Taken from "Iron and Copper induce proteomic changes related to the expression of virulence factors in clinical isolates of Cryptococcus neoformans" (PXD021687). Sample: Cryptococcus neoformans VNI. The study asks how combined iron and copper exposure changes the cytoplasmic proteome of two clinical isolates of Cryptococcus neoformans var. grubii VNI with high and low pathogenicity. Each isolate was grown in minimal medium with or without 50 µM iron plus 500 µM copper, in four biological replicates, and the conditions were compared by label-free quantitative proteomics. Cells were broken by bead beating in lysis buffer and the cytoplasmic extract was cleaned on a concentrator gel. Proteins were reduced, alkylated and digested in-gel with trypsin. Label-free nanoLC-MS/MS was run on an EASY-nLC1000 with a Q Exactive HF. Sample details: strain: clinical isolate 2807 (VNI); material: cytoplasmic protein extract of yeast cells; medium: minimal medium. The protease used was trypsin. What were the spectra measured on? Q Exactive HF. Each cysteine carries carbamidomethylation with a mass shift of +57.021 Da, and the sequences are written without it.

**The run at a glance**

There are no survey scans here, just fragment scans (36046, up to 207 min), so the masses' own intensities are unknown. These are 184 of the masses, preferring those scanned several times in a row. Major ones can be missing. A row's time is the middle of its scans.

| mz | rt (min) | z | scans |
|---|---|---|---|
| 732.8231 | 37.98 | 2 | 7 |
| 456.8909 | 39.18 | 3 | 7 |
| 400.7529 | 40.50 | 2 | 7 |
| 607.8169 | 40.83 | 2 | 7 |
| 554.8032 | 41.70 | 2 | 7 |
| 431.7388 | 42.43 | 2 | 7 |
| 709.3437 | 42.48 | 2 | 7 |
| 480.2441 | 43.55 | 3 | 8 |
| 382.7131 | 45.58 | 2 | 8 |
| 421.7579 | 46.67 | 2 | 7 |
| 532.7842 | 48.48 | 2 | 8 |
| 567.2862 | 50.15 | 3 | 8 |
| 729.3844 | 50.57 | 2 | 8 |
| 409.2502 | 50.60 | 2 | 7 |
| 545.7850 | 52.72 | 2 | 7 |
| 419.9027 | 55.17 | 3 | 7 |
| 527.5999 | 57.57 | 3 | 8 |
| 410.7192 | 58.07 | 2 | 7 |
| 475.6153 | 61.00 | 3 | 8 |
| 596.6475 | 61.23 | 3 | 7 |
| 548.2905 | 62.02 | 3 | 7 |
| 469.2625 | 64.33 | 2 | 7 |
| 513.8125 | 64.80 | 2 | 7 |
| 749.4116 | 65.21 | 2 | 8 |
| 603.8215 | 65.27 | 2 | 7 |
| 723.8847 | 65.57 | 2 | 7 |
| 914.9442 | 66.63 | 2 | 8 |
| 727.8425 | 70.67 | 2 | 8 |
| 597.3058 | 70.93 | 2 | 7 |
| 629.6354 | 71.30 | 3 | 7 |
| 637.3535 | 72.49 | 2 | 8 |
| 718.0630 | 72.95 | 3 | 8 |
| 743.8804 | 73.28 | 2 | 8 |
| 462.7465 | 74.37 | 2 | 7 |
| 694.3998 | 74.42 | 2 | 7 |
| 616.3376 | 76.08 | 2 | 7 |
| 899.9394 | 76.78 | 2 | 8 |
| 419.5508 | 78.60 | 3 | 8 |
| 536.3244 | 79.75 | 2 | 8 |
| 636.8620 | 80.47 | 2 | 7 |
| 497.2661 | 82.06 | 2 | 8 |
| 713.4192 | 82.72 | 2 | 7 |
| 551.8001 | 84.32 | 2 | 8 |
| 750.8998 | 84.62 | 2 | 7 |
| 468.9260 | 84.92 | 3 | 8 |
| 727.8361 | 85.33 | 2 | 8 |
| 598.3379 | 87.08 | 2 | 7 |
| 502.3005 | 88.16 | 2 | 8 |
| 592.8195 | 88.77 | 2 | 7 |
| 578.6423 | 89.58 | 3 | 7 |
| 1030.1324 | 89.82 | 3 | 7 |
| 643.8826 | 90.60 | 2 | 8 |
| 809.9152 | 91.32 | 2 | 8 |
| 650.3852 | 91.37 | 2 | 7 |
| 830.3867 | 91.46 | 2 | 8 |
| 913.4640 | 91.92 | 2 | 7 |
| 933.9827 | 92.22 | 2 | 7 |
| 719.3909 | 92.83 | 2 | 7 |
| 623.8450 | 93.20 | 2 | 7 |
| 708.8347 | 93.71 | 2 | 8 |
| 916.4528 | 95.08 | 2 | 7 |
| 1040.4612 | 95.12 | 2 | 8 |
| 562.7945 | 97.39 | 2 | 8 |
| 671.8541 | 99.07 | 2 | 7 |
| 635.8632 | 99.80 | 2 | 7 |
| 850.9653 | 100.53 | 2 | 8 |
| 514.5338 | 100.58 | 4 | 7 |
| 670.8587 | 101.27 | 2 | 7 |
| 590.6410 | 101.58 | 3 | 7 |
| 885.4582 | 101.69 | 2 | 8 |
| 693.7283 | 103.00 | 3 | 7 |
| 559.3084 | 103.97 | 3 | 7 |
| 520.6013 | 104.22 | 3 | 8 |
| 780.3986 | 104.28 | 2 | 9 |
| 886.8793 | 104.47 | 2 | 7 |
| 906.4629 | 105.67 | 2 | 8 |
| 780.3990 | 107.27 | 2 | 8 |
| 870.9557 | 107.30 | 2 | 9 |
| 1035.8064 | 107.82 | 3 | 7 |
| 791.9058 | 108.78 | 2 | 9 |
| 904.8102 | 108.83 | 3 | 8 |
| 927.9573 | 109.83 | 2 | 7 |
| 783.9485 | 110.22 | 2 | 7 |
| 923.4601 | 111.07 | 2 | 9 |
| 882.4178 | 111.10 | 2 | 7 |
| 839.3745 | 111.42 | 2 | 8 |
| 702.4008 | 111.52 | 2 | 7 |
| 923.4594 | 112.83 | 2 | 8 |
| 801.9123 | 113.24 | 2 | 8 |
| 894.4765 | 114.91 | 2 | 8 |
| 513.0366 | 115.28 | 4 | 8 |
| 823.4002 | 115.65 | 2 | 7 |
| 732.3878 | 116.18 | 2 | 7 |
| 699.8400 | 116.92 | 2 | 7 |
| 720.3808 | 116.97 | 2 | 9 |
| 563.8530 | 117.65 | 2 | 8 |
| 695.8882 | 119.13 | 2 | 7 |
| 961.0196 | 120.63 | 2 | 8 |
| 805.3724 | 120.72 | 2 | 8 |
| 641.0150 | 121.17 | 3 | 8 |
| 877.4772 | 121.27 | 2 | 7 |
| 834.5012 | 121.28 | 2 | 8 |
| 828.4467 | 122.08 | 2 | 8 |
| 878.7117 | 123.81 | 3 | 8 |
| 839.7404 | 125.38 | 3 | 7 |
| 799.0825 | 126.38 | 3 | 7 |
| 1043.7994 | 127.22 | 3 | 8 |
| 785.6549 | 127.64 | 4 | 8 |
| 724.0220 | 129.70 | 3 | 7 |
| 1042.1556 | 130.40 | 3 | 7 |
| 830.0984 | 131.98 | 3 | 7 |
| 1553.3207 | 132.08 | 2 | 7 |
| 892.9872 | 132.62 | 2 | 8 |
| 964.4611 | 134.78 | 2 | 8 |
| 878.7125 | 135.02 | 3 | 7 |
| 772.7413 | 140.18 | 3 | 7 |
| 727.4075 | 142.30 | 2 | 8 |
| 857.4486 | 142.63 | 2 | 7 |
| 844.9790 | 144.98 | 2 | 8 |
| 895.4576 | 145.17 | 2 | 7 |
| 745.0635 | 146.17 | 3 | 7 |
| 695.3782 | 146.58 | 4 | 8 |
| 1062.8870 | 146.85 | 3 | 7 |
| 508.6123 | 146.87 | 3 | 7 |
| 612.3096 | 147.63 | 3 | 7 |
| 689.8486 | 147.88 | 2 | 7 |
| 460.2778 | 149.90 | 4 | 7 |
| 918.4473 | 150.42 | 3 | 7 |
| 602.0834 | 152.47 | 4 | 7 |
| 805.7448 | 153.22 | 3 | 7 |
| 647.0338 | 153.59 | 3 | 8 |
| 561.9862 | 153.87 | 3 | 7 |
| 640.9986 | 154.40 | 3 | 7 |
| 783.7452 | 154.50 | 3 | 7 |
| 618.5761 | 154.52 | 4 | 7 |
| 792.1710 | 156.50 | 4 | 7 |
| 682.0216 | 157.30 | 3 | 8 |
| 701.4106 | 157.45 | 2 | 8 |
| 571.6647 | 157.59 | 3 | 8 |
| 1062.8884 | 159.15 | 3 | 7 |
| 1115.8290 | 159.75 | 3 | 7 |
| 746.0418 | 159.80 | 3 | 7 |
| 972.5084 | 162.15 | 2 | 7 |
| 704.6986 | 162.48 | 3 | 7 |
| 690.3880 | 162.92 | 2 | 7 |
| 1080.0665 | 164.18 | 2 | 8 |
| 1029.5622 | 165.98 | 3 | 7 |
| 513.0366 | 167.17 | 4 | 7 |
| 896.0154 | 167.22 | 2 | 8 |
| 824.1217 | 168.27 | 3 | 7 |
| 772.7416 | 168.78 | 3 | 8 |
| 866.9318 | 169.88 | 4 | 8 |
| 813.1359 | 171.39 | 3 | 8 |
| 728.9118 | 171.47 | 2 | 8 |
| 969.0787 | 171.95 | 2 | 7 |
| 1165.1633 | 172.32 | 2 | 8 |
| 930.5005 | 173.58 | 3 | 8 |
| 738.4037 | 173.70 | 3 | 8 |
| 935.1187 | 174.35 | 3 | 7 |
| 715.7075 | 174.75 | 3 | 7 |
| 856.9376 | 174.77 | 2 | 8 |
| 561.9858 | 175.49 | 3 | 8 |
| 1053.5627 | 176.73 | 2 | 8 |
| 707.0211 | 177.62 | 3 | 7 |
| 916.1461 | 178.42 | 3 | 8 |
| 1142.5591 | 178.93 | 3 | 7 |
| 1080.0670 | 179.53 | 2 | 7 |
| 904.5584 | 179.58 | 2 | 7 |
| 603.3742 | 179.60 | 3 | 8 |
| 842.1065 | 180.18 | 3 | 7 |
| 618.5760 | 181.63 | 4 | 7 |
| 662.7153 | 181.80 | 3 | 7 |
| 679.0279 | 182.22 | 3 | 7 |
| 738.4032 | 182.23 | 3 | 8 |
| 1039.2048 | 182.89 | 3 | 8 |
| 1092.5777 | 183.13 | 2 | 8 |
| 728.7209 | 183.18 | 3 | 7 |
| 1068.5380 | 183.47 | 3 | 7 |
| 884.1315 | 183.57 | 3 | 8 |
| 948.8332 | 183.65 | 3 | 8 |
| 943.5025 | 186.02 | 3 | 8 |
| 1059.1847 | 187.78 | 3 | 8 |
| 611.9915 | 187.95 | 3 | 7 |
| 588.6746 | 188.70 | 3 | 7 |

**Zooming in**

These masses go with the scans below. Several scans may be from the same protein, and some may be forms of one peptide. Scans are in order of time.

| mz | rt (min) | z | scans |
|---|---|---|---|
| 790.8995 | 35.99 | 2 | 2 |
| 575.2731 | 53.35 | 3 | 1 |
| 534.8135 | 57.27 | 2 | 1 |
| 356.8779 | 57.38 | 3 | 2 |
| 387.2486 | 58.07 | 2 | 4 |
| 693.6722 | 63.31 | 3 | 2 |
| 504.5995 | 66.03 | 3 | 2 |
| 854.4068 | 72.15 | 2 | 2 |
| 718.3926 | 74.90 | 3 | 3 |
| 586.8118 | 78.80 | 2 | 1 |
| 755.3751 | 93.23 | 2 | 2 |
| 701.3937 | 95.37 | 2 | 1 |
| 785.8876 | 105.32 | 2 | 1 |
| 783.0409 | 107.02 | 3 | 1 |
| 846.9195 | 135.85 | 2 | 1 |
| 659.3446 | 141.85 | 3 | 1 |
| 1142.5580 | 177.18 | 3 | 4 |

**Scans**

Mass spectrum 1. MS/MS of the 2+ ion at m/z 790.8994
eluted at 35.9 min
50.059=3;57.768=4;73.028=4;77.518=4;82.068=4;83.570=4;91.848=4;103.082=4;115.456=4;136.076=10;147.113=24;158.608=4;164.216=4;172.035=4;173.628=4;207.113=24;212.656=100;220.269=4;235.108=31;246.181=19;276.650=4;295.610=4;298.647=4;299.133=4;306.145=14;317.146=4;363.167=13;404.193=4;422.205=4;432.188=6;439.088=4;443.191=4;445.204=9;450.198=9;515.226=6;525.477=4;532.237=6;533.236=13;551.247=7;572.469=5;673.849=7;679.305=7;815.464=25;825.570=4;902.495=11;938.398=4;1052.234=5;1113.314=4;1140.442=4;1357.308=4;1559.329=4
Best match: AYAGSTQSPGTNTVVK
Estimated confidence: 99%
Ions assigned: 147.113 y1+, 246.181 y2+, 815.464 y8+, 902.495 y9+, 673.849 y14++, 235.108 b2+, 306.145 b3+, 363.167 b4+, 450.198 b5+, 551.247 b6+, 679.305 b7+, 432.188 b5-H2O+, 533.236 b6-H2O+, 207.113 a2+, 422.205 a5+, 299.133 int(STQ-H2O), 317.146 int(STQ), 136.076 immonium Y

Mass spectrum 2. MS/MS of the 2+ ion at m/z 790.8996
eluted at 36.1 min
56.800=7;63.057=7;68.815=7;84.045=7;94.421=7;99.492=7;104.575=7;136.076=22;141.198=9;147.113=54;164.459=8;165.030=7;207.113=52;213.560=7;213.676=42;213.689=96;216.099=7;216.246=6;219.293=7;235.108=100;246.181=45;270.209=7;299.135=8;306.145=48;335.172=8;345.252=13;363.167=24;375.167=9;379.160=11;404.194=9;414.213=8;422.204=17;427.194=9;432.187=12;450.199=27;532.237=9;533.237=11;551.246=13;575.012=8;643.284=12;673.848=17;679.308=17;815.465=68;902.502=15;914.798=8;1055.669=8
The same precursor as scan 1 and at about the same time. The peaks in common include scan 1's b5+, b6+, b7+, y1+, y2+, y8+, y9+ and y14++.
Best match: AYAGSTQSPGTNTVVK
Estimated confidence: 99%
Ions assigned: 147.113 y1+, 246.181 y2+, 345.252 y3+, 815.465 y8+, 902.502 y9+, 673.848 y14++, 235.108 b2+, 306.145 b3+, 363.167 b4+, 450.199 b5+, 551.246 b6+, 679.308 b7+, 432.187 b5-H2O+, 533.237 b6-H2O+, 207.113 a2+, 335.172 a4+, 422.204 a5+, 216.099 int(QS), 379.160 int(YAGS), 84.045 immonium Q-NH3, 136.076 immonium Y

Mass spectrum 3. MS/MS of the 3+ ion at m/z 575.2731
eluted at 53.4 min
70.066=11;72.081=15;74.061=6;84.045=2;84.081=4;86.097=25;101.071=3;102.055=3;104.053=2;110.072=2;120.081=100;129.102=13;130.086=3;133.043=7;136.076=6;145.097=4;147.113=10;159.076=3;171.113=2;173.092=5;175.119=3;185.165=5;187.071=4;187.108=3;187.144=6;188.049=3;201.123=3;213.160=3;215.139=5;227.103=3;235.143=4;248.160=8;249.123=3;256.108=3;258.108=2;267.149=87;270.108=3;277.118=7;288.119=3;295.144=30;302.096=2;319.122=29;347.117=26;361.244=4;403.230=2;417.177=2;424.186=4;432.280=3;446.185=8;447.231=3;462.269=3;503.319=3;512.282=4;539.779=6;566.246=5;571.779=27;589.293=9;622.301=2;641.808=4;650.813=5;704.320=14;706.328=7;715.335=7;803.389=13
Best match: FFEGTPEEM(ox)HAALTK
Estimated confidence: 99%
Ions assigned: 147.113 y1+, 74.061 y1++, 248.160 y2+, 361.244 y3+, 432.280 y4+, 503.319 y5+, 571.779 y10++, 622.301 y11++, 650.813 y12++, 715.335 y13++, 295.144 b2+, 424.186 b3+, 129.102 y1-H2O+, 130.086 y1-NH3+, 539.779 y10-CH4SO++, 641.808 y12-H2O++, 706.328 y13-H2O++, 267.149 a2+, 159.076 int(GT), 187.071 int(EG), 187.144 int(LT-CO), 215.139 int(LT), 227.103 int(PE), 249.123 int(FE-CO), 270.108 int(EGT-H2O), 277.118 int(FE), 288.119 int(EGT), 70.066 immonium P, 84.045 immonium E-H2O, 84.081 immonium K-NH3, 86.097 immonium L/I, 102.055 immonium E, 104.053 immonium M, 110.072 immonium H, 120.081 immonium F

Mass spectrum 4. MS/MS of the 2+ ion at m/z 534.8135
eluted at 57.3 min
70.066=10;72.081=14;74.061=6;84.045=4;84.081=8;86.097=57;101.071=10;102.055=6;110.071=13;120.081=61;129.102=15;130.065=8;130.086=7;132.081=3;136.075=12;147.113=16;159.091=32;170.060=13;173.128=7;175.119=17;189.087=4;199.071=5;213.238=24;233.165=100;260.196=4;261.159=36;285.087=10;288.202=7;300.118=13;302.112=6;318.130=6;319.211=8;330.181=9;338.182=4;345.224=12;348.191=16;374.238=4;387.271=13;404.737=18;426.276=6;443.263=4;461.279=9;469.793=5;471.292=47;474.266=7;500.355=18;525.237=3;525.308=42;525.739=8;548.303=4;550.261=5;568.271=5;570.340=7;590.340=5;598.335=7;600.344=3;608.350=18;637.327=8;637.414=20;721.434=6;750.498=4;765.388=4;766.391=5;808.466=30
Best match: FLSLHPNLK
Estimated confidence: 99%
Ions assigned: 147.113 y1+, 260.196 y2+, 374.238 y3+, 471.292 y4+, 608.350 y5+, 721.434 y6+, 808.466 y7+, 404.737 y7++, 261.159 b2+, 348.191 b3+, 461.279 b4+, 598.335 b5+, 129.102 y1-H2O+, 130.086 y1-NH3+, 330.181 b3-H2O+, 443.263 b4-H2O+, 233.165 a2+, 570.340 a5+, 338.182 int(SLH), 70.066 immonium P, 84.081 immonium K-NH3, 86.097 immonium L/I, 110.071 immonium H, 120.081 immonium F

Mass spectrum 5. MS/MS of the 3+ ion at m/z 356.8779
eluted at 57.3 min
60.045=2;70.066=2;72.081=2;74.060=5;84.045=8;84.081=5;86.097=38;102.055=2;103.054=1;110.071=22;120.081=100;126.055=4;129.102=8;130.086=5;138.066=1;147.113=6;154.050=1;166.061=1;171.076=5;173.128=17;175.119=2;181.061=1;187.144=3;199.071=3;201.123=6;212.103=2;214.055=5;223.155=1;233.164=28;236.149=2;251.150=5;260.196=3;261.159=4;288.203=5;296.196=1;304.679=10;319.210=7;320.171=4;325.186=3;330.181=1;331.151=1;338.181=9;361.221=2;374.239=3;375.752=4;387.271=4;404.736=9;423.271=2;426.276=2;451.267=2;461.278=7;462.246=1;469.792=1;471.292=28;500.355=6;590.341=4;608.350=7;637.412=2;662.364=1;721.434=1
Same neutral mass as scan 4, in a different charge state and at about the same time. The peaks in common include that scan's b4+, y1+, y2+, y3+, y4+, y5+, y6+ and y7++.
Best match: FLSLHPNLK
Estimated confidence: 99%
Ions assigned: 147.113 y1+, 74.060 y1++, 260.196 y2+, 374.239 y3+, 471.292 y4+, 236.149 y4++, 608.350 y5+, 304.679 y5++, 721.434 y6+, 361.221 y6++, 404.736 y7++, 261.159 b2+, 461.278 b4+, 129.102 y1-H2O+, 130.086 y1-NH3+, 330.181 b3-H2O+, 233.164 a2+, 173.128 int(LS-CO), 201.123 int(LS), 212.103 int(PN), 223.155 int(LH-CO), 251.150 int(LH), 320.171 int(SLH-H2O), 325.186 int(PNL), 338.181 int(SLH), 451.267 int(LSLH), 462.246 int(LHPN), 60.045 immonium S, 70.066 immonium P, 84.081 immonium K-NH3, 86.097 immonium L/I, 110.071 immonium H, 120.081 immonium F

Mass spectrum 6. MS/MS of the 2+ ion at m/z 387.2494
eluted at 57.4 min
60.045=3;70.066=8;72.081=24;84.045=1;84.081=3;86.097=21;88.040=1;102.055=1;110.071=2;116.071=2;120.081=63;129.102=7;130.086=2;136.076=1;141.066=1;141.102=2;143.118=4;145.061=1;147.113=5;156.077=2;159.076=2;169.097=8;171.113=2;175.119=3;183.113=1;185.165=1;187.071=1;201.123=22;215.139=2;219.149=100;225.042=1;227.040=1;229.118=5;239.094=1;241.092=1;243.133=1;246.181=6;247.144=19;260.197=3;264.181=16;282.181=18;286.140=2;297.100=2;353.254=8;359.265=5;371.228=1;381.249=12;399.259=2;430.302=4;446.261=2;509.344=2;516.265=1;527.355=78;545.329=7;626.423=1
Best match: FVPALVK
Estimated confidence: 99%
Ions assigned: 147.113 y1+, 246.181 y2+, 359.265 y3+, 430.302 y4+, 527.355 y5+, 264.181 y5++, 626.423 y6+, 247.144 b2+, 129.102 y1-H2O+, 130.086 y1-NH3+, 219.149 a2+, 141.102 int(PA-CO), 169.097 int(PA), 282.181 int(PAL), 381.249 int(VPAL), 70.066 immonium P, 72.081 immonium V, 84.081 immonium K-NH3, 86.097 immonium L/I, 120.081 immonium F

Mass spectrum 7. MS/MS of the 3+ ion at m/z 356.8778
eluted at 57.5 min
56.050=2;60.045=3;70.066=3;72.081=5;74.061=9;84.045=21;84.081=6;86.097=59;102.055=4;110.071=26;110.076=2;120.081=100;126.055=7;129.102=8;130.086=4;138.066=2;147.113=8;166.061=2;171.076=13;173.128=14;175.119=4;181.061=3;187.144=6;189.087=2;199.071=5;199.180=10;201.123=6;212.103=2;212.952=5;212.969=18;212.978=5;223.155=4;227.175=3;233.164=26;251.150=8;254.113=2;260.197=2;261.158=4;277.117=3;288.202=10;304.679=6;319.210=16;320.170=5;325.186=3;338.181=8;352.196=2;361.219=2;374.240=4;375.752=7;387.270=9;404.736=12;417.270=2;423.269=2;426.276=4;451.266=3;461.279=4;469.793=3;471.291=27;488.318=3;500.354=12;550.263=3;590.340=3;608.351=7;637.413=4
The same precursor as scan 5 and at about the same time. Shared peaks include that scan's y1++, y2+, y3+, y4+, y5+, y5++, y6++ and y7++.
Best match: FLSLHPNLK
Estimated confidence: 99%
Ions assigned: 147.113 y1+, 74.061 y1++, 260.197 y2+, 374.240 y3+, 471.291 y4+, 608.351 y5+, 304.679 y5++, 361.219 y6++, 404.736 y7++, 261.158 b2+, 461.279 b4+, 129.102 y1-H2O+, 130.086 y1-NH3+, 233.164 a2+, 173.128 int(LS-CO), 201.123 int(LS), 212.103 int(PN), 223.155 int(LH-CO), 251.150 int(LH), 320.170 int(SLH-H2O), 325.186 int(PNL), 338.181 int(SLH), 451.266 int(LSLH), 60.045 immonium S, 70.066 immonium P, 84.081 immonium K-NH3, 86.097 immonium L/I, 110.071 immonium H, 120.081 immonium F

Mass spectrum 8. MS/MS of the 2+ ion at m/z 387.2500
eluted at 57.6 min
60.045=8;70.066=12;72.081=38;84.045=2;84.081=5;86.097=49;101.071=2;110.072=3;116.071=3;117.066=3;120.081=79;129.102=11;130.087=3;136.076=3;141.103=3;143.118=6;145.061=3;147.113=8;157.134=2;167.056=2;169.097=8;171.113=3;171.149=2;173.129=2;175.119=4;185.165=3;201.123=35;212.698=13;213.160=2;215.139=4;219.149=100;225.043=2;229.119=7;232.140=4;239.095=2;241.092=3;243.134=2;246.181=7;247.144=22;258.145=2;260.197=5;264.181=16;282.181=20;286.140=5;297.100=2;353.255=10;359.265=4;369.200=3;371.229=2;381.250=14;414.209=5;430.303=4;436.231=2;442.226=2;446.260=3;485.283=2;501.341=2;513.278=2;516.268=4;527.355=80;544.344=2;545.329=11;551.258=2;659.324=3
The same precursor as scan 6 and at about the same time. Shared peaks include that scan's b2+, y1+, y2+, y3+, y4+, y5+ and y5++.
Best match: FVPALVK
Estimated confidence: 98%
Ions assigned: 147.113 y1+, 246.181 y2+, 359.265 y3+, 430.303 y4+, 527.355 y5+, 264.181 y5++, 247.144 b2+, 129.102 y1-H2O+, 130.087 y1-NH3+, 219.149 a2+, 141.103 int(PA-CO), 169.097 int(PA), 185.165 int(LV-CO), 213.160 int(LV), 282.181 int(PAL), 381.250 int(VPAL), 70.066 immonium P, 72.081 immonium V, 84.081 immonium K-NH3, 86.097 immonium L/I, 120.081 immonium F

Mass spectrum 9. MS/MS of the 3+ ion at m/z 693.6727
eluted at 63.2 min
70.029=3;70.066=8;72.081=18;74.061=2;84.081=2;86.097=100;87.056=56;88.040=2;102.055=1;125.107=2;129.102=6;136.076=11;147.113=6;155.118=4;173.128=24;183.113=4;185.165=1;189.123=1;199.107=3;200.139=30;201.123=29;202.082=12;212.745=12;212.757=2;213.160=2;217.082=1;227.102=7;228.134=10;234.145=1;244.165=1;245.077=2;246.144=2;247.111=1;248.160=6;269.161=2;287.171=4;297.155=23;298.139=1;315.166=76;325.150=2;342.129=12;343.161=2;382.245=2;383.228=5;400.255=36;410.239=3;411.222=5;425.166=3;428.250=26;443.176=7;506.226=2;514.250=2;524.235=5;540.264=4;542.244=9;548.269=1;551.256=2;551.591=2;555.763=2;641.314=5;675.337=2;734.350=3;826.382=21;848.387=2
Best match: LSNLPEDTVVYNGHEYTK
Estimated confidence: 99%
Ions assigned: 147.113 y1+, 74.061 y1++, 248.160 y2+, 411.222 y3+, 540.264 y4+, 734.350 y6+, 848.387 y7+, 506.226 y8++, 555.763 y9++, 826.382 y14++, 201.123 b2+, 315.166 b3+, 428.250 b4+, 129.102 y1-H2O+, 183.113 b2-H2O+, 297.155 b3-H2O+, 298.139 b3-NH3+, 410.239 b4-H2O+, 173.128 a2+, 287.171 a3+, 400.255 a4+, 199.107 int(PE-CO), 200.139 int(NL-CO), 202.082 int(SN), 217.082 int(DT), 227.102 int(PE), 228.134 int(NL), 245.077 int(ED), 342.129 int(PED), 443.176 int(PEDT), 542.244 int(PEDTV), 641.314 int(PEDTVV), 70.066 immonium P, 72.081 immonium V, 84.081 immonium K-NH3, 86.097 immonium L/I, 87.056 immonium N, 88.040 immonium D, 102.055 immonium E, 136.076 immonium Y

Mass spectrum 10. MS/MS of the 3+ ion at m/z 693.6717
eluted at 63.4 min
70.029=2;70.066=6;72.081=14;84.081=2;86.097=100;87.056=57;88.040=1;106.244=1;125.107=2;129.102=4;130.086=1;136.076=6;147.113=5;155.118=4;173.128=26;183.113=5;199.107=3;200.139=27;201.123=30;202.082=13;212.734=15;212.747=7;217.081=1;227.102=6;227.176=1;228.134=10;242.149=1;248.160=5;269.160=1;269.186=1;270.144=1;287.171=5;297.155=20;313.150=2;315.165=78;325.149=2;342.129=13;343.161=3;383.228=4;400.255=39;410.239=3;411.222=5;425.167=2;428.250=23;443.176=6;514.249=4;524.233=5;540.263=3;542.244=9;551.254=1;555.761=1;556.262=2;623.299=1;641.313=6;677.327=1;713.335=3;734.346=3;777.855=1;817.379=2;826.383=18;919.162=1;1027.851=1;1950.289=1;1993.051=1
The same precursor as scan 9 and at about the same time. The peaks in common include that scan's b4+, y1+, y2+, y3+, y4+, y6+, y9++ and y14++.
Best match: LSNLPEDTVVYNGHEYTK
Estimated confidence: 99%
Ions assigned: 147.113 y1+, 248.160 y2+, 411.222 y3+, 540.263 y4+, 677.327 y5+, 734.346 y6+, 555.761 y9++, 713.335 y12++, 777.855 y13++, 826.383 y14++, 201.123 b2+, 315.165 b3+, 428.250 b4+, 129.102 y1-H2O+, 130.086 y1-NH3+, 817.379 y14-H2O++, 183.113 b2-H2O+, 297.155 b3-H2O+, 410.239 b4-H2O+, 173.128 a2+, 287.171 a3+, 400.255 a4+, 199.107 int(PE-CO), 200.139 int(NL-CO), 202.082 int(SN), 217.081 int(DT), 227.102 int(PE), 228.134 int(NL), 342.129 int(PED), 443.176 int(PEDT), 542.244 int(PEDTV), 641.313 int(PEDTVV), 70.066 immonium P, 72.081 immonium V, 84.081 immonium K-NH3, 86.097 immonium L/I, 87.056 immonium N, 88.040 immonium D, 136.076 immonium Y

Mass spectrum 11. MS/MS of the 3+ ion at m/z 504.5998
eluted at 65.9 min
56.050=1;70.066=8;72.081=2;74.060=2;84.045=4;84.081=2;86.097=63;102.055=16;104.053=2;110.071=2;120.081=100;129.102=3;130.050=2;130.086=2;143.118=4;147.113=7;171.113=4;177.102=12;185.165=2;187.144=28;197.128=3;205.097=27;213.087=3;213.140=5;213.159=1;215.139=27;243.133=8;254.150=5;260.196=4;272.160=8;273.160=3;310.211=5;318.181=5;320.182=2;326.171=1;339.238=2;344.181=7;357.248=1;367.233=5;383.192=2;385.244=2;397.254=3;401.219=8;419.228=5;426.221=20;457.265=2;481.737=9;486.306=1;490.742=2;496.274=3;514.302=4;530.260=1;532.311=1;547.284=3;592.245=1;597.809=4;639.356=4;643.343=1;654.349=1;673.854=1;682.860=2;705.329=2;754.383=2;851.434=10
Best match: FGLTIEPDNQHLK
Estimated confidence: 99%
Ions assigned: 147.113 y1+, 74.060 y1++, 260.196 y2+, 397.254 y3+, 639.356 y5+, 320.182 y5++, 754.383 y6+, 851.434 y7+, 426.221 y7++, 490.742 y8++, 547.284 y9++, 597.809 y10++, 654.349 y11++, 682.860 y12++, 205.097 b2+, 318.181 b3+, 419.228 b4+, 532.311 b5+, 129.102 y1-H2O+, 130.086 y1-NH3+, 481.737 y8-H2O++, 673.854 y12-H2O++, 401.219 b4-H2O+, 514.302 b5-H2O+, 643.343 b6-H2O+, 177.102 a2+, 143.118 int(GL-CO), 171.113 int(GL), 187.144 int(LT-CO), 197.128 int(LT-H2O), 213.087 int(PD), 215.139 int(LT), 243.133 int(IE), 254.150 int(GLT-H2O), 272.160 int(GLT), 326.171 int(TIE-H2O), 344.181 int(TIE), 385.244 int(GLTI), 457.265 int(LTIE), 592.245 int(PDNQH), 705.329 int(PDNQHL), 70.066 immonium P, 84.045 immonium E-H2O, 84.081 immonium K-NH3, 86.097 immonium L/I, 102.055 immonium E, 110.071 immonium H, 120.081 immonium F

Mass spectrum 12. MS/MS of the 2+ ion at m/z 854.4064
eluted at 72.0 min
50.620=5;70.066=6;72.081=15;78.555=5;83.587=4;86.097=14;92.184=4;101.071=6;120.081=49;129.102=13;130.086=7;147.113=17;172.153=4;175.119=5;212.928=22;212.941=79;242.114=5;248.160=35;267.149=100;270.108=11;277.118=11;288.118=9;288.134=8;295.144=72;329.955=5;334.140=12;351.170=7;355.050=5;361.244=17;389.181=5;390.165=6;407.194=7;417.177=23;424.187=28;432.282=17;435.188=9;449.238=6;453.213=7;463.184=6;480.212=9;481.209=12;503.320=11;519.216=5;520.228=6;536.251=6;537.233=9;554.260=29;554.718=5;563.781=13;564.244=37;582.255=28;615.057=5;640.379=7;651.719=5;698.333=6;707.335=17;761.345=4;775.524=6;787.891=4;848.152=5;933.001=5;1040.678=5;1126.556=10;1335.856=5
Compared with scan 3, the neutral mass is about 16.00 Da lighter. Shared peaks include that scan's b2+, b3+, y1+, y2+, y3+, y4+ and y5+. Shifted by that mass, divided by the ion's charge: scan 3's y10++ to 563.781, y13++ to 707.335.
Best match: FFEGTPEEMHAALTK
Estimated confidence: 99%
Ions assigned: 147.113 y1+, 248.160 y2+, 361.244 y3+, 432.282 y4+, 503.320 y5+, 640.379 y6+, 1126.556 y10+, 563.781 y10++, 707.335 y13++, 295.144 b2+, 424.187 b3+, 481.209 b4+, 582.255 b5+, 129.102 y1-H2O+, 130.086 y1-NH3+, 698.333 y13-H2O++, 564.244 b5-H2O+, 267.149 a2+, 453.213 a4+, 554.260 a5+, 270.108 int(EGT-H2O), 277.118 int(FE), 288.118 int(EGT), 334.140 int(FEG), 435.188 int(FEGT), 70.066 immonium P, 86.097 immonium L/I, 120.081 immonium F

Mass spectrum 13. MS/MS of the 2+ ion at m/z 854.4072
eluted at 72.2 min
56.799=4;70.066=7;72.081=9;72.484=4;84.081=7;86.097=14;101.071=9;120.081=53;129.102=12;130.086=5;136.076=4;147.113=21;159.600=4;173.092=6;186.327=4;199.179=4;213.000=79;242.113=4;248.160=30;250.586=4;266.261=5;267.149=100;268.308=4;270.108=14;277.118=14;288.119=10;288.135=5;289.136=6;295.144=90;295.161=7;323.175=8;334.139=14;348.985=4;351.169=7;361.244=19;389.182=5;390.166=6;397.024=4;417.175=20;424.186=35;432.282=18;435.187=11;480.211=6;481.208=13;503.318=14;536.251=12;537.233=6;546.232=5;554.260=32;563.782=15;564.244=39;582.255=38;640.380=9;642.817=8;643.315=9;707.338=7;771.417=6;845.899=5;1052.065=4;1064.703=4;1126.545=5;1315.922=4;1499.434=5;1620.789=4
The same precursor as scan 12 and at about the same time. Shared peaks include scan 12's y2+, y3+, y4+, y5+, y6+, y10+, y10++ and y13++.
Best match: FFEGTPEEMHAALTK
Estimated confidence: 99%
Ions assigned: 147.113 y1+, 248.160 y2+, 361.244 y3+, 432.282 y4+, 503.318 y5+, 640.380 y6+, 771.417 y7+, 1126.545 y10+, 563.782 y10++, 642.817 y12++, 707.338 y13++, 295.144 b2+, 424.186 b3+, 481.208 b4+, 582.255 b5+, 129.102 y1-H2O+, 130.086 y1-NH3+, 564.244 b5-H2O+, 267.149 a2+, 554.260 a5+, 845.899 p-NH3++, 270.108 int(EGT-H2O), 277.118 int(FE), 288.119 int(EGT), 334.139 int(FEG), 435.187 int(FEGT), 70.066 immonium P, 84.081 immonium K-NH3, 86.097 immonium L/I, 120.081 immonium F, 643.315 y12++ M+1

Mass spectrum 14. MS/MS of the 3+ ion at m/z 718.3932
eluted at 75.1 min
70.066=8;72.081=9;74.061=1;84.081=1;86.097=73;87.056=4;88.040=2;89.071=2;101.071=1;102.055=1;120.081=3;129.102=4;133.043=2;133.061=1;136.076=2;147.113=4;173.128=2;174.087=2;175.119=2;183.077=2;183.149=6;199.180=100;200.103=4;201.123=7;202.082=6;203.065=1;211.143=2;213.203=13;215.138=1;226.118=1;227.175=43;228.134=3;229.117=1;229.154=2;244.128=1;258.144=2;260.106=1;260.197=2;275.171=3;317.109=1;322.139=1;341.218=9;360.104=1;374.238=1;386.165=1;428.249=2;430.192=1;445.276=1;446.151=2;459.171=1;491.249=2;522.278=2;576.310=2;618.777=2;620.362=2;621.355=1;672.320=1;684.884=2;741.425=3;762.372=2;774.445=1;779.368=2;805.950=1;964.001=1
Best match: no reliable match

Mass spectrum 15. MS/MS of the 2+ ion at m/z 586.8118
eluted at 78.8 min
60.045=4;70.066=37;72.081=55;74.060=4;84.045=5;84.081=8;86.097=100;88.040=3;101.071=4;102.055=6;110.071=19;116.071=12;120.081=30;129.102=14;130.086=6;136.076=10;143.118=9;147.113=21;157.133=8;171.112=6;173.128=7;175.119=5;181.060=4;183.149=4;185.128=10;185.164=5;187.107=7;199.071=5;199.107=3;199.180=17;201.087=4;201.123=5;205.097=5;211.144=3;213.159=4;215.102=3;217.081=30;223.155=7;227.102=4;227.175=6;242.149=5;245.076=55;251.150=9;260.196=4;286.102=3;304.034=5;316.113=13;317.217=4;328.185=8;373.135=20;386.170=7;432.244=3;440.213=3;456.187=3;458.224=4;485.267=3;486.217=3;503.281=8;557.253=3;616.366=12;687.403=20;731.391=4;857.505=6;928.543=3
Best match: DEAGLALADAVK
Estimated confidence: 99%
Ions assigned: 147.113 y1+, 317.217 y3+, 432.244 y4+, 503.281 y5+, 616.366 y6+, 687.403 y7+, 857.505 y9+, 928.543 y10+, 245.076 b2+, 316.113 b3+, 373.135 b4+, 486.217 b5+, 557.253 b6+, 129.102 y1-H2O+, 130.086 y1-NH3+, 485.267 y5-H2O+, 88.040 a1+, 217.081 a2+, 458.224 a5+, 143.118 int(GL-CO), 157.133 int(LA-CO), 171.112 int(GL), 185.128 int(LA), 201.087 int(EA), 242.149 int(AGL), 72.081 immonium V, 84.045 immonium E-H2O, 84.081 immonium K-NH3, 86.097 immonium L/I, 102.055 immonium E

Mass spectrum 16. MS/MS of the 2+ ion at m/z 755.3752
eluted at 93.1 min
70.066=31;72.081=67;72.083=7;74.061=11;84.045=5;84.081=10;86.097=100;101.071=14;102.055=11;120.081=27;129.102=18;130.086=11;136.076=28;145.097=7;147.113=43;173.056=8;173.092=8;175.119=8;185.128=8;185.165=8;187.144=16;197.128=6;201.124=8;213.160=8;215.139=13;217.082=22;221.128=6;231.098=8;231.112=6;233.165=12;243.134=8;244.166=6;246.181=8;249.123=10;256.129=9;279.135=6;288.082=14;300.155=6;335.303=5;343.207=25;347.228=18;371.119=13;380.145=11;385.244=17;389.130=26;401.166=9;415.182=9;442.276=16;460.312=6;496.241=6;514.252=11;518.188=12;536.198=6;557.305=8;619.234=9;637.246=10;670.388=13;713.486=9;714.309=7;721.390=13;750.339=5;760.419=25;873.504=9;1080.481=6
Best match: DGDTFTLGQDITVK
Estimated confidence: 99%
Ions assigned: 147.113 y1+, 246.181 y2+, 347.228 y3+, 460.312 y4+, 760.419 y7+, 873.504 y8+, 173.056 b2+, 288.082 b3+, 389.130 b4+, 536.198 b5+, 637.246 b6+, 129.102 y1-H2O+, 130.086 y1-NH3+, 371.119 b4-H2O+, 518.188 b5-H2O+, 619.234 b6-H2O+, 187.144 int(TL-CO), 197.128 int(TL-H2O), 201.124 int(TV), 215.139 int(TL), 217.082 int(DT), 221.128 int(TF-CO), 231.112 int(TF-H2O), 249.123 int(TF), 72.081 immonium V, 74.061 immonium T, 84.045 immonium Q-NH3, 84.081 immonium K-NH3, 86.097 immonium L/I, 101.071 immonium Q, 120.081 immonium F

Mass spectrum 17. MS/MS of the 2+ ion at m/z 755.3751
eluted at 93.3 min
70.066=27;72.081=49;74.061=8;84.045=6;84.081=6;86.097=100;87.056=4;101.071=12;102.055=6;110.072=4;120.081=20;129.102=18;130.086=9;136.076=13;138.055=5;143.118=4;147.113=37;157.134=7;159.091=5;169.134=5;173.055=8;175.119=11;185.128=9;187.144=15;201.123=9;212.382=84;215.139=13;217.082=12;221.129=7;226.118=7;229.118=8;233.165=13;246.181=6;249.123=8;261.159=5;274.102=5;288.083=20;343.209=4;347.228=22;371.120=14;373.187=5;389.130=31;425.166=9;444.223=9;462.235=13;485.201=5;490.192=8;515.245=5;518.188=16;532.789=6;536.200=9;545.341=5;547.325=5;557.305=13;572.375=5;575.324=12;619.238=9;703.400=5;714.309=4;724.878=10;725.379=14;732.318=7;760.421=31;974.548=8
The same precursor as scan 16 and at about the same time. Recurring here: scan 16's b2+, b3+, b4+, b5+, y1+, y2+, y3+ and y7+.
Best match: DGDTFTLGQDITVK
Estimated confidence: 99%
Ions assigned: 147.113 y1+, 246.181 y2+, 347.228 y3+, 703.400 y6+, 760.421 y7+, 974.548 y9+, 173.055 b2+, 288.083 b3+, 389.130 b4+, 536.200 b5+, 129.102 y1-H2O+, 130.086 y1-NH3+, 371.120 b4-H2O+, 518.188 b5-H2O+, 619.238 b6-H2O+, 732.318 b7-H2O+, 187.144 int(TL-CO), 201.123 int(TV), 215.139 int(TL), 217.082 int(DT), 221.129 int(TF-CO), 229.118 int(DI), 249.123 int(TF), 274.102 int(GDT), 72.081 immonium V, 74.061 immonium T, 84.045 immonium Q-NH3, 84.081 immonium K-NH3, 86.097 immonium L/I, 101.071 immonium Q, 120.081 immonium F

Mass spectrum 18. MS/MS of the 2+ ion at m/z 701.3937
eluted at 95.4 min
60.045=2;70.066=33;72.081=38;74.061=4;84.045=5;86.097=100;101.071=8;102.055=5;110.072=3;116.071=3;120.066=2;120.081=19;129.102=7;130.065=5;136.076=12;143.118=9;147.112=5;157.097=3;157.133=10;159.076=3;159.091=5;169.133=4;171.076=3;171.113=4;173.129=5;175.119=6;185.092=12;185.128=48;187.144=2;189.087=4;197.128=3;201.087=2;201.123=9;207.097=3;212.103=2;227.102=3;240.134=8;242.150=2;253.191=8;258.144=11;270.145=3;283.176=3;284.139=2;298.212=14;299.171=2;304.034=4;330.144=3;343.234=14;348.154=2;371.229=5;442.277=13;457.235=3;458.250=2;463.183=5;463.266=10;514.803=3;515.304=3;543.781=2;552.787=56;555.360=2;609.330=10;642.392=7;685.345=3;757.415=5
Best match: LALPSYDSLPAVR
Estimated confidence: 99%
Ions assigned: 175.119 y1+, 442.277 y4+, 555.360 y5+, 642.392 y6+, 757.415 y7+, 552.787 y10++, 609.330 y11++, 185.128 b2+, 298.212 b3+, 543.781 y10-H2O++, 157.133 a2+, 143.118 int(AV-CO), 157.097 int(PS-CO), 171.113 int(AV), 173.129 int(SL-CO), 185.092 int(PS), 201.123 int(SL), 330.144 int(PSY-H2O), 348.154 int(PSY), 463.183 int(PSYD), 60.045 immonium S, 70.066 immonium P, 72.081 immonium V, 86.097 immonium L/I, 136.076 immonium Y

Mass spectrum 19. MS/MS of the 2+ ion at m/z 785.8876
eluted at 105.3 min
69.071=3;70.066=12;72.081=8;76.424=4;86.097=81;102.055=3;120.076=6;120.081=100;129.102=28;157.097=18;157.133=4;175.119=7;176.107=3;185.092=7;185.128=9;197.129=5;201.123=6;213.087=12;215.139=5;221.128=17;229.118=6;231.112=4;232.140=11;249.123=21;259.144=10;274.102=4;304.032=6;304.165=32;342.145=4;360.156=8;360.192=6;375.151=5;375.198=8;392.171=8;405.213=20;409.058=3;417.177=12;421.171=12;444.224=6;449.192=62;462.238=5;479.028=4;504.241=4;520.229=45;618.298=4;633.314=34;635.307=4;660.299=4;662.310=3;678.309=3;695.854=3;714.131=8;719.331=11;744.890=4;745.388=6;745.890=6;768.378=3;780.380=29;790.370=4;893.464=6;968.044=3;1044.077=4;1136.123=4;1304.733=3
Best match: GVFTGDTLFLAGCGR
Estimated confidence: 99%
Ions assigned: 175.119 y1+, 232.140 y2+, 392.171 y3+, 449.192 y4+, 520.229 y5+, 633.314 y6+, 780.380 y7+, 893.464 y8+, 157.097 b2+, 304.165 b3+, 405.213 b4+, 462.238 b5+, 678.309 b7+, 444.224 b5-H2O+, 660.299 b7-H2O+, 129.102 a2+, 157.133 int(LA-CO), 185.128 int(LA), 197.129 int(TL-H2O), 215.139 int(TL), 221.128 int(FT-CO), 231.112 int(FT-H2O), 249.123 int(FT), 274.102 int(TGD), 375.151 int(TGDT), 421.171 int(FTGD), 72.081 immonium V, 86.097 immonium L/I, 120.081 immonium F

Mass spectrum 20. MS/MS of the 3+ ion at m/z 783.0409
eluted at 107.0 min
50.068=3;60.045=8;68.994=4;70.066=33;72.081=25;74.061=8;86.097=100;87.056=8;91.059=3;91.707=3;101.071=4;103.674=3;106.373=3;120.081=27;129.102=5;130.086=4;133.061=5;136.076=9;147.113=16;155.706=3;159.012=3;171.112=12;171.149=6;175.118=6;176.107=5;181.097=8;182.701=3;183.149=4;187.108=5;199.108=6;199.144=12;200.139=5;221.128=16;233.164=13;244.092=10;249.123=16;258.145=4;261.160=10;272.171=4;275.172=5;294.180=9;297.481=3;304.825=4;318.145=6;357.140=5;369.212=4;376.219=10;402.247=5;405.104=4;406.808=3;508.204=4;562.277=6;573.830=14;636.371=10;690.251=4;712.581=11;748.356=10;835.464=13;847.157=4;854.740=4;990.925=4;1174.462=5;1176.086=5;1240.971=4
Best match: FTSGDFDENTSPTIGAAFLTQK
Estimated confidence: 90%
Ions assigned: 147.113 y1+, 74.061 y1++, 275.172 y2+, 376.219 y3+, 636.371 y5+, 835.464 y8+, 573.830 y11++, 249.123 b2+, 508.204 b5+, 129.102 y1-H2O+, 130.086 y1-NH3+, 258.145 y2-NH3+, 318.145 b3-H2O+, 221.128 a2+, 171.112 int(IG), 181.097 int(PT-H2O), 199.108 int(PT), 233.164 int(FL-CO), 244.092 int(EN), 261.160 int(FL), 369.212 int(PTIG), 60.045 immonium S, 70.066 immonium P, 86.097 immonium L/I, 87.056 immonium N, 101.071 immonium Q, 120.081 immonium F

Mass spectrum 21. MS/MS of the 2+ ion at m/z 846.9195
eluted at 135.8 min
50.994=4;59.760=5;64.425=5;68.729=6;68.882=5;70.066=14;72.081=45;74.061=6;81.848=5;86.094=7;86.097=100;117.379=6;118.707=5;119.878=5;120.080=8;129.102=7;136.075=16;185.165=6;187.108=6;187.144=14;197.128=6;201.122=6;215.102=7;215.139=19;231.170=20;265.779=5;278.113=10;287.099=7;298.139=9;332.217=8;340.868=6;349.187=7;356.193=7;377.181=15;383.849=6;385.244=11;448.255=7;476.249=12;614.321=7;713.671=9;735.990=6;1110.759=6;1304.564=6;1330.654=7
Best match: no confident match

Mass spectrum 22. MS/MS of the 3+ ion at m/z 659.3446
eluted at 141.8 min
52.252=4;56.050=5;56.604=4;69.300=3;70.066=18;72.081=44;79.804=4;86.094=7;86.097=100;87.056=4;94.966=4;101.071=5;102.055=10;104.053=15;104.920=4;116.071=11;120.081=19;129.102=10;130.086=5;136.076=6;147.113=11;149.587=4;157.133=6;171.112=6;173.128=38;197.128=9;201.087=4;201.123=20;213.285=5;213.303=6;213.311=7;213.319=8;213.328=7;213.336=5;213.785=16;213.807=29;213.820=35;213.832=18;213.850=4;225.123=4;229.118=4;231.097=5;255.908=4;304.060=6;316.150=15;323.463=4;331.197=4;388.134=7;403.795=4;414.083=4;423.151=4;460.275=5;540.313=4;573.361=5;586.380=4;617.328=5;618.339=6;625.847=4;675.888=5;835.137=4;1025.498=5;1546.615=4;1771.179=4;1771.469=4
Best match: unidentified

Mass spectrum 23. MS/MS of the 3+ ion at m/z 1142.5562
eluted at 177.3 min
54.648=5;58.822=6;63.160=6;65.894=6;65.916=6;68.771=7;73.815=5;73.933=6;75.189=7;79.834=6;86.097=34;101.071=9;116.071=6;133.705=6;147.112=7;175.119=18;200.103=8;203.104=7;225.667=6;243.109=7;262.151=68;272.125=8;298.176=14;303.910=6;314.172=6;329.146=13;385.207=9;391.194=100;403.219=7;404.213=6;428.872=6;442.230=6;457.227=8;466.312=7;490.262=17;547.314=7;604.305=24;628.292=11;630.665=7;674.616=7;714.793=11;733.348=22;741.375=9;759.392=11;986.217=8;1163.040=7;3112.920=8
Best match: none found

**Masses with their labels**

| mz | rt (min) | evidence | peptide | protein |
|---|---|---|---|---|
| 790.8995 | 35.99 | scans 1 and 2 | AYAGSTQSPGTNTVVK | hydroxyacylglutathione hydrolase (J9VL99) |
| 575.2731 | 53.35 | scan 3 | FFEGTPEEM(ox)HAALTK | hydroxyacylglutathione hydrolase (J9VL99) |
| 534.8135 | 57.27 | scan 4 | FLSLHPNLK | hydroxyacylglutathione hydrolase (J9VL99) |
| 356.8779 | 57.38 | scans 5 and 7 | FLSLHPNLK | hydroxyacylglutathione hydrolase (J9VL99) |
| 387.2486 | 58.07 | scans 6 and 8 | FVPALVK | TEF3 |
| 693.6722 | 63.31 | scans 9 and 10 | LSNLPEDTVVYNGHEYTK | hydroxyacylglutathione hydrolase (J9VL99) |
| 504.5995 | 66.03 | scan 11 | FGLTIEPDNQHLK | hydroxyacylglutathione hydrolase (J9VL99) |
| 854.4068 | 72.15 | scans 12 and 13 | FFEGTPEEMHAALTK | hydroxyacylglutathione hydrolase (J9VL99) |
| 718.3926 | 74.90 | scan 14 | no label | - |
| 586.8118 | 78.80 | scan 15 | DEAGLALADAVK | TEF3 |
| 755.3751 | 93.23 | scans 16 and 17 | DGDTFTLGQDITVK | hydroxyacylglutathione hydrolase (J9VL99) |
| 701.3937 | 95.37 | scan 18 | LALPSYDSLPAVR | TEF3 |
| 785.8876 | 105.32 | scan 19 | GVFTGDTLFLAGCGR | hydroxyacylglutathione hydrolase (J9VL99) |
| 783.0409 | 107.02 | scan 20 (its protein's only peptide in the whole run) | FTSGDFDENTSPTIGAAFLTQK | Rab family protein (J9VVQ1) (rests on one peptide) |
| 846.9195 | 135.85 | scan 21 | no label | - |
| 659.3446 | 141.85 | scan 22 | no label | - |
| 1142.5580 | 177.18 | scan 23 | no label | - |

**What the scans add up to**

- Scans 1, 2, 3, 4, 5, 7, 9, 10, 11, 12, 13, 16, 17 and 19: 7 peptides of hydroxyacylglutathione hydrolase (CNAG_01128, J9VL99). These scans cover residues 89-127, 152-199 and 204-216 of its 274 residues.
- Scans 6, 8, 15 and 18: 3 peptides of Elongation factor 3 (TEF3, J9VQZ9). These scans cover residues 30-41, 219-225 and 408-420 of its 1055 residues.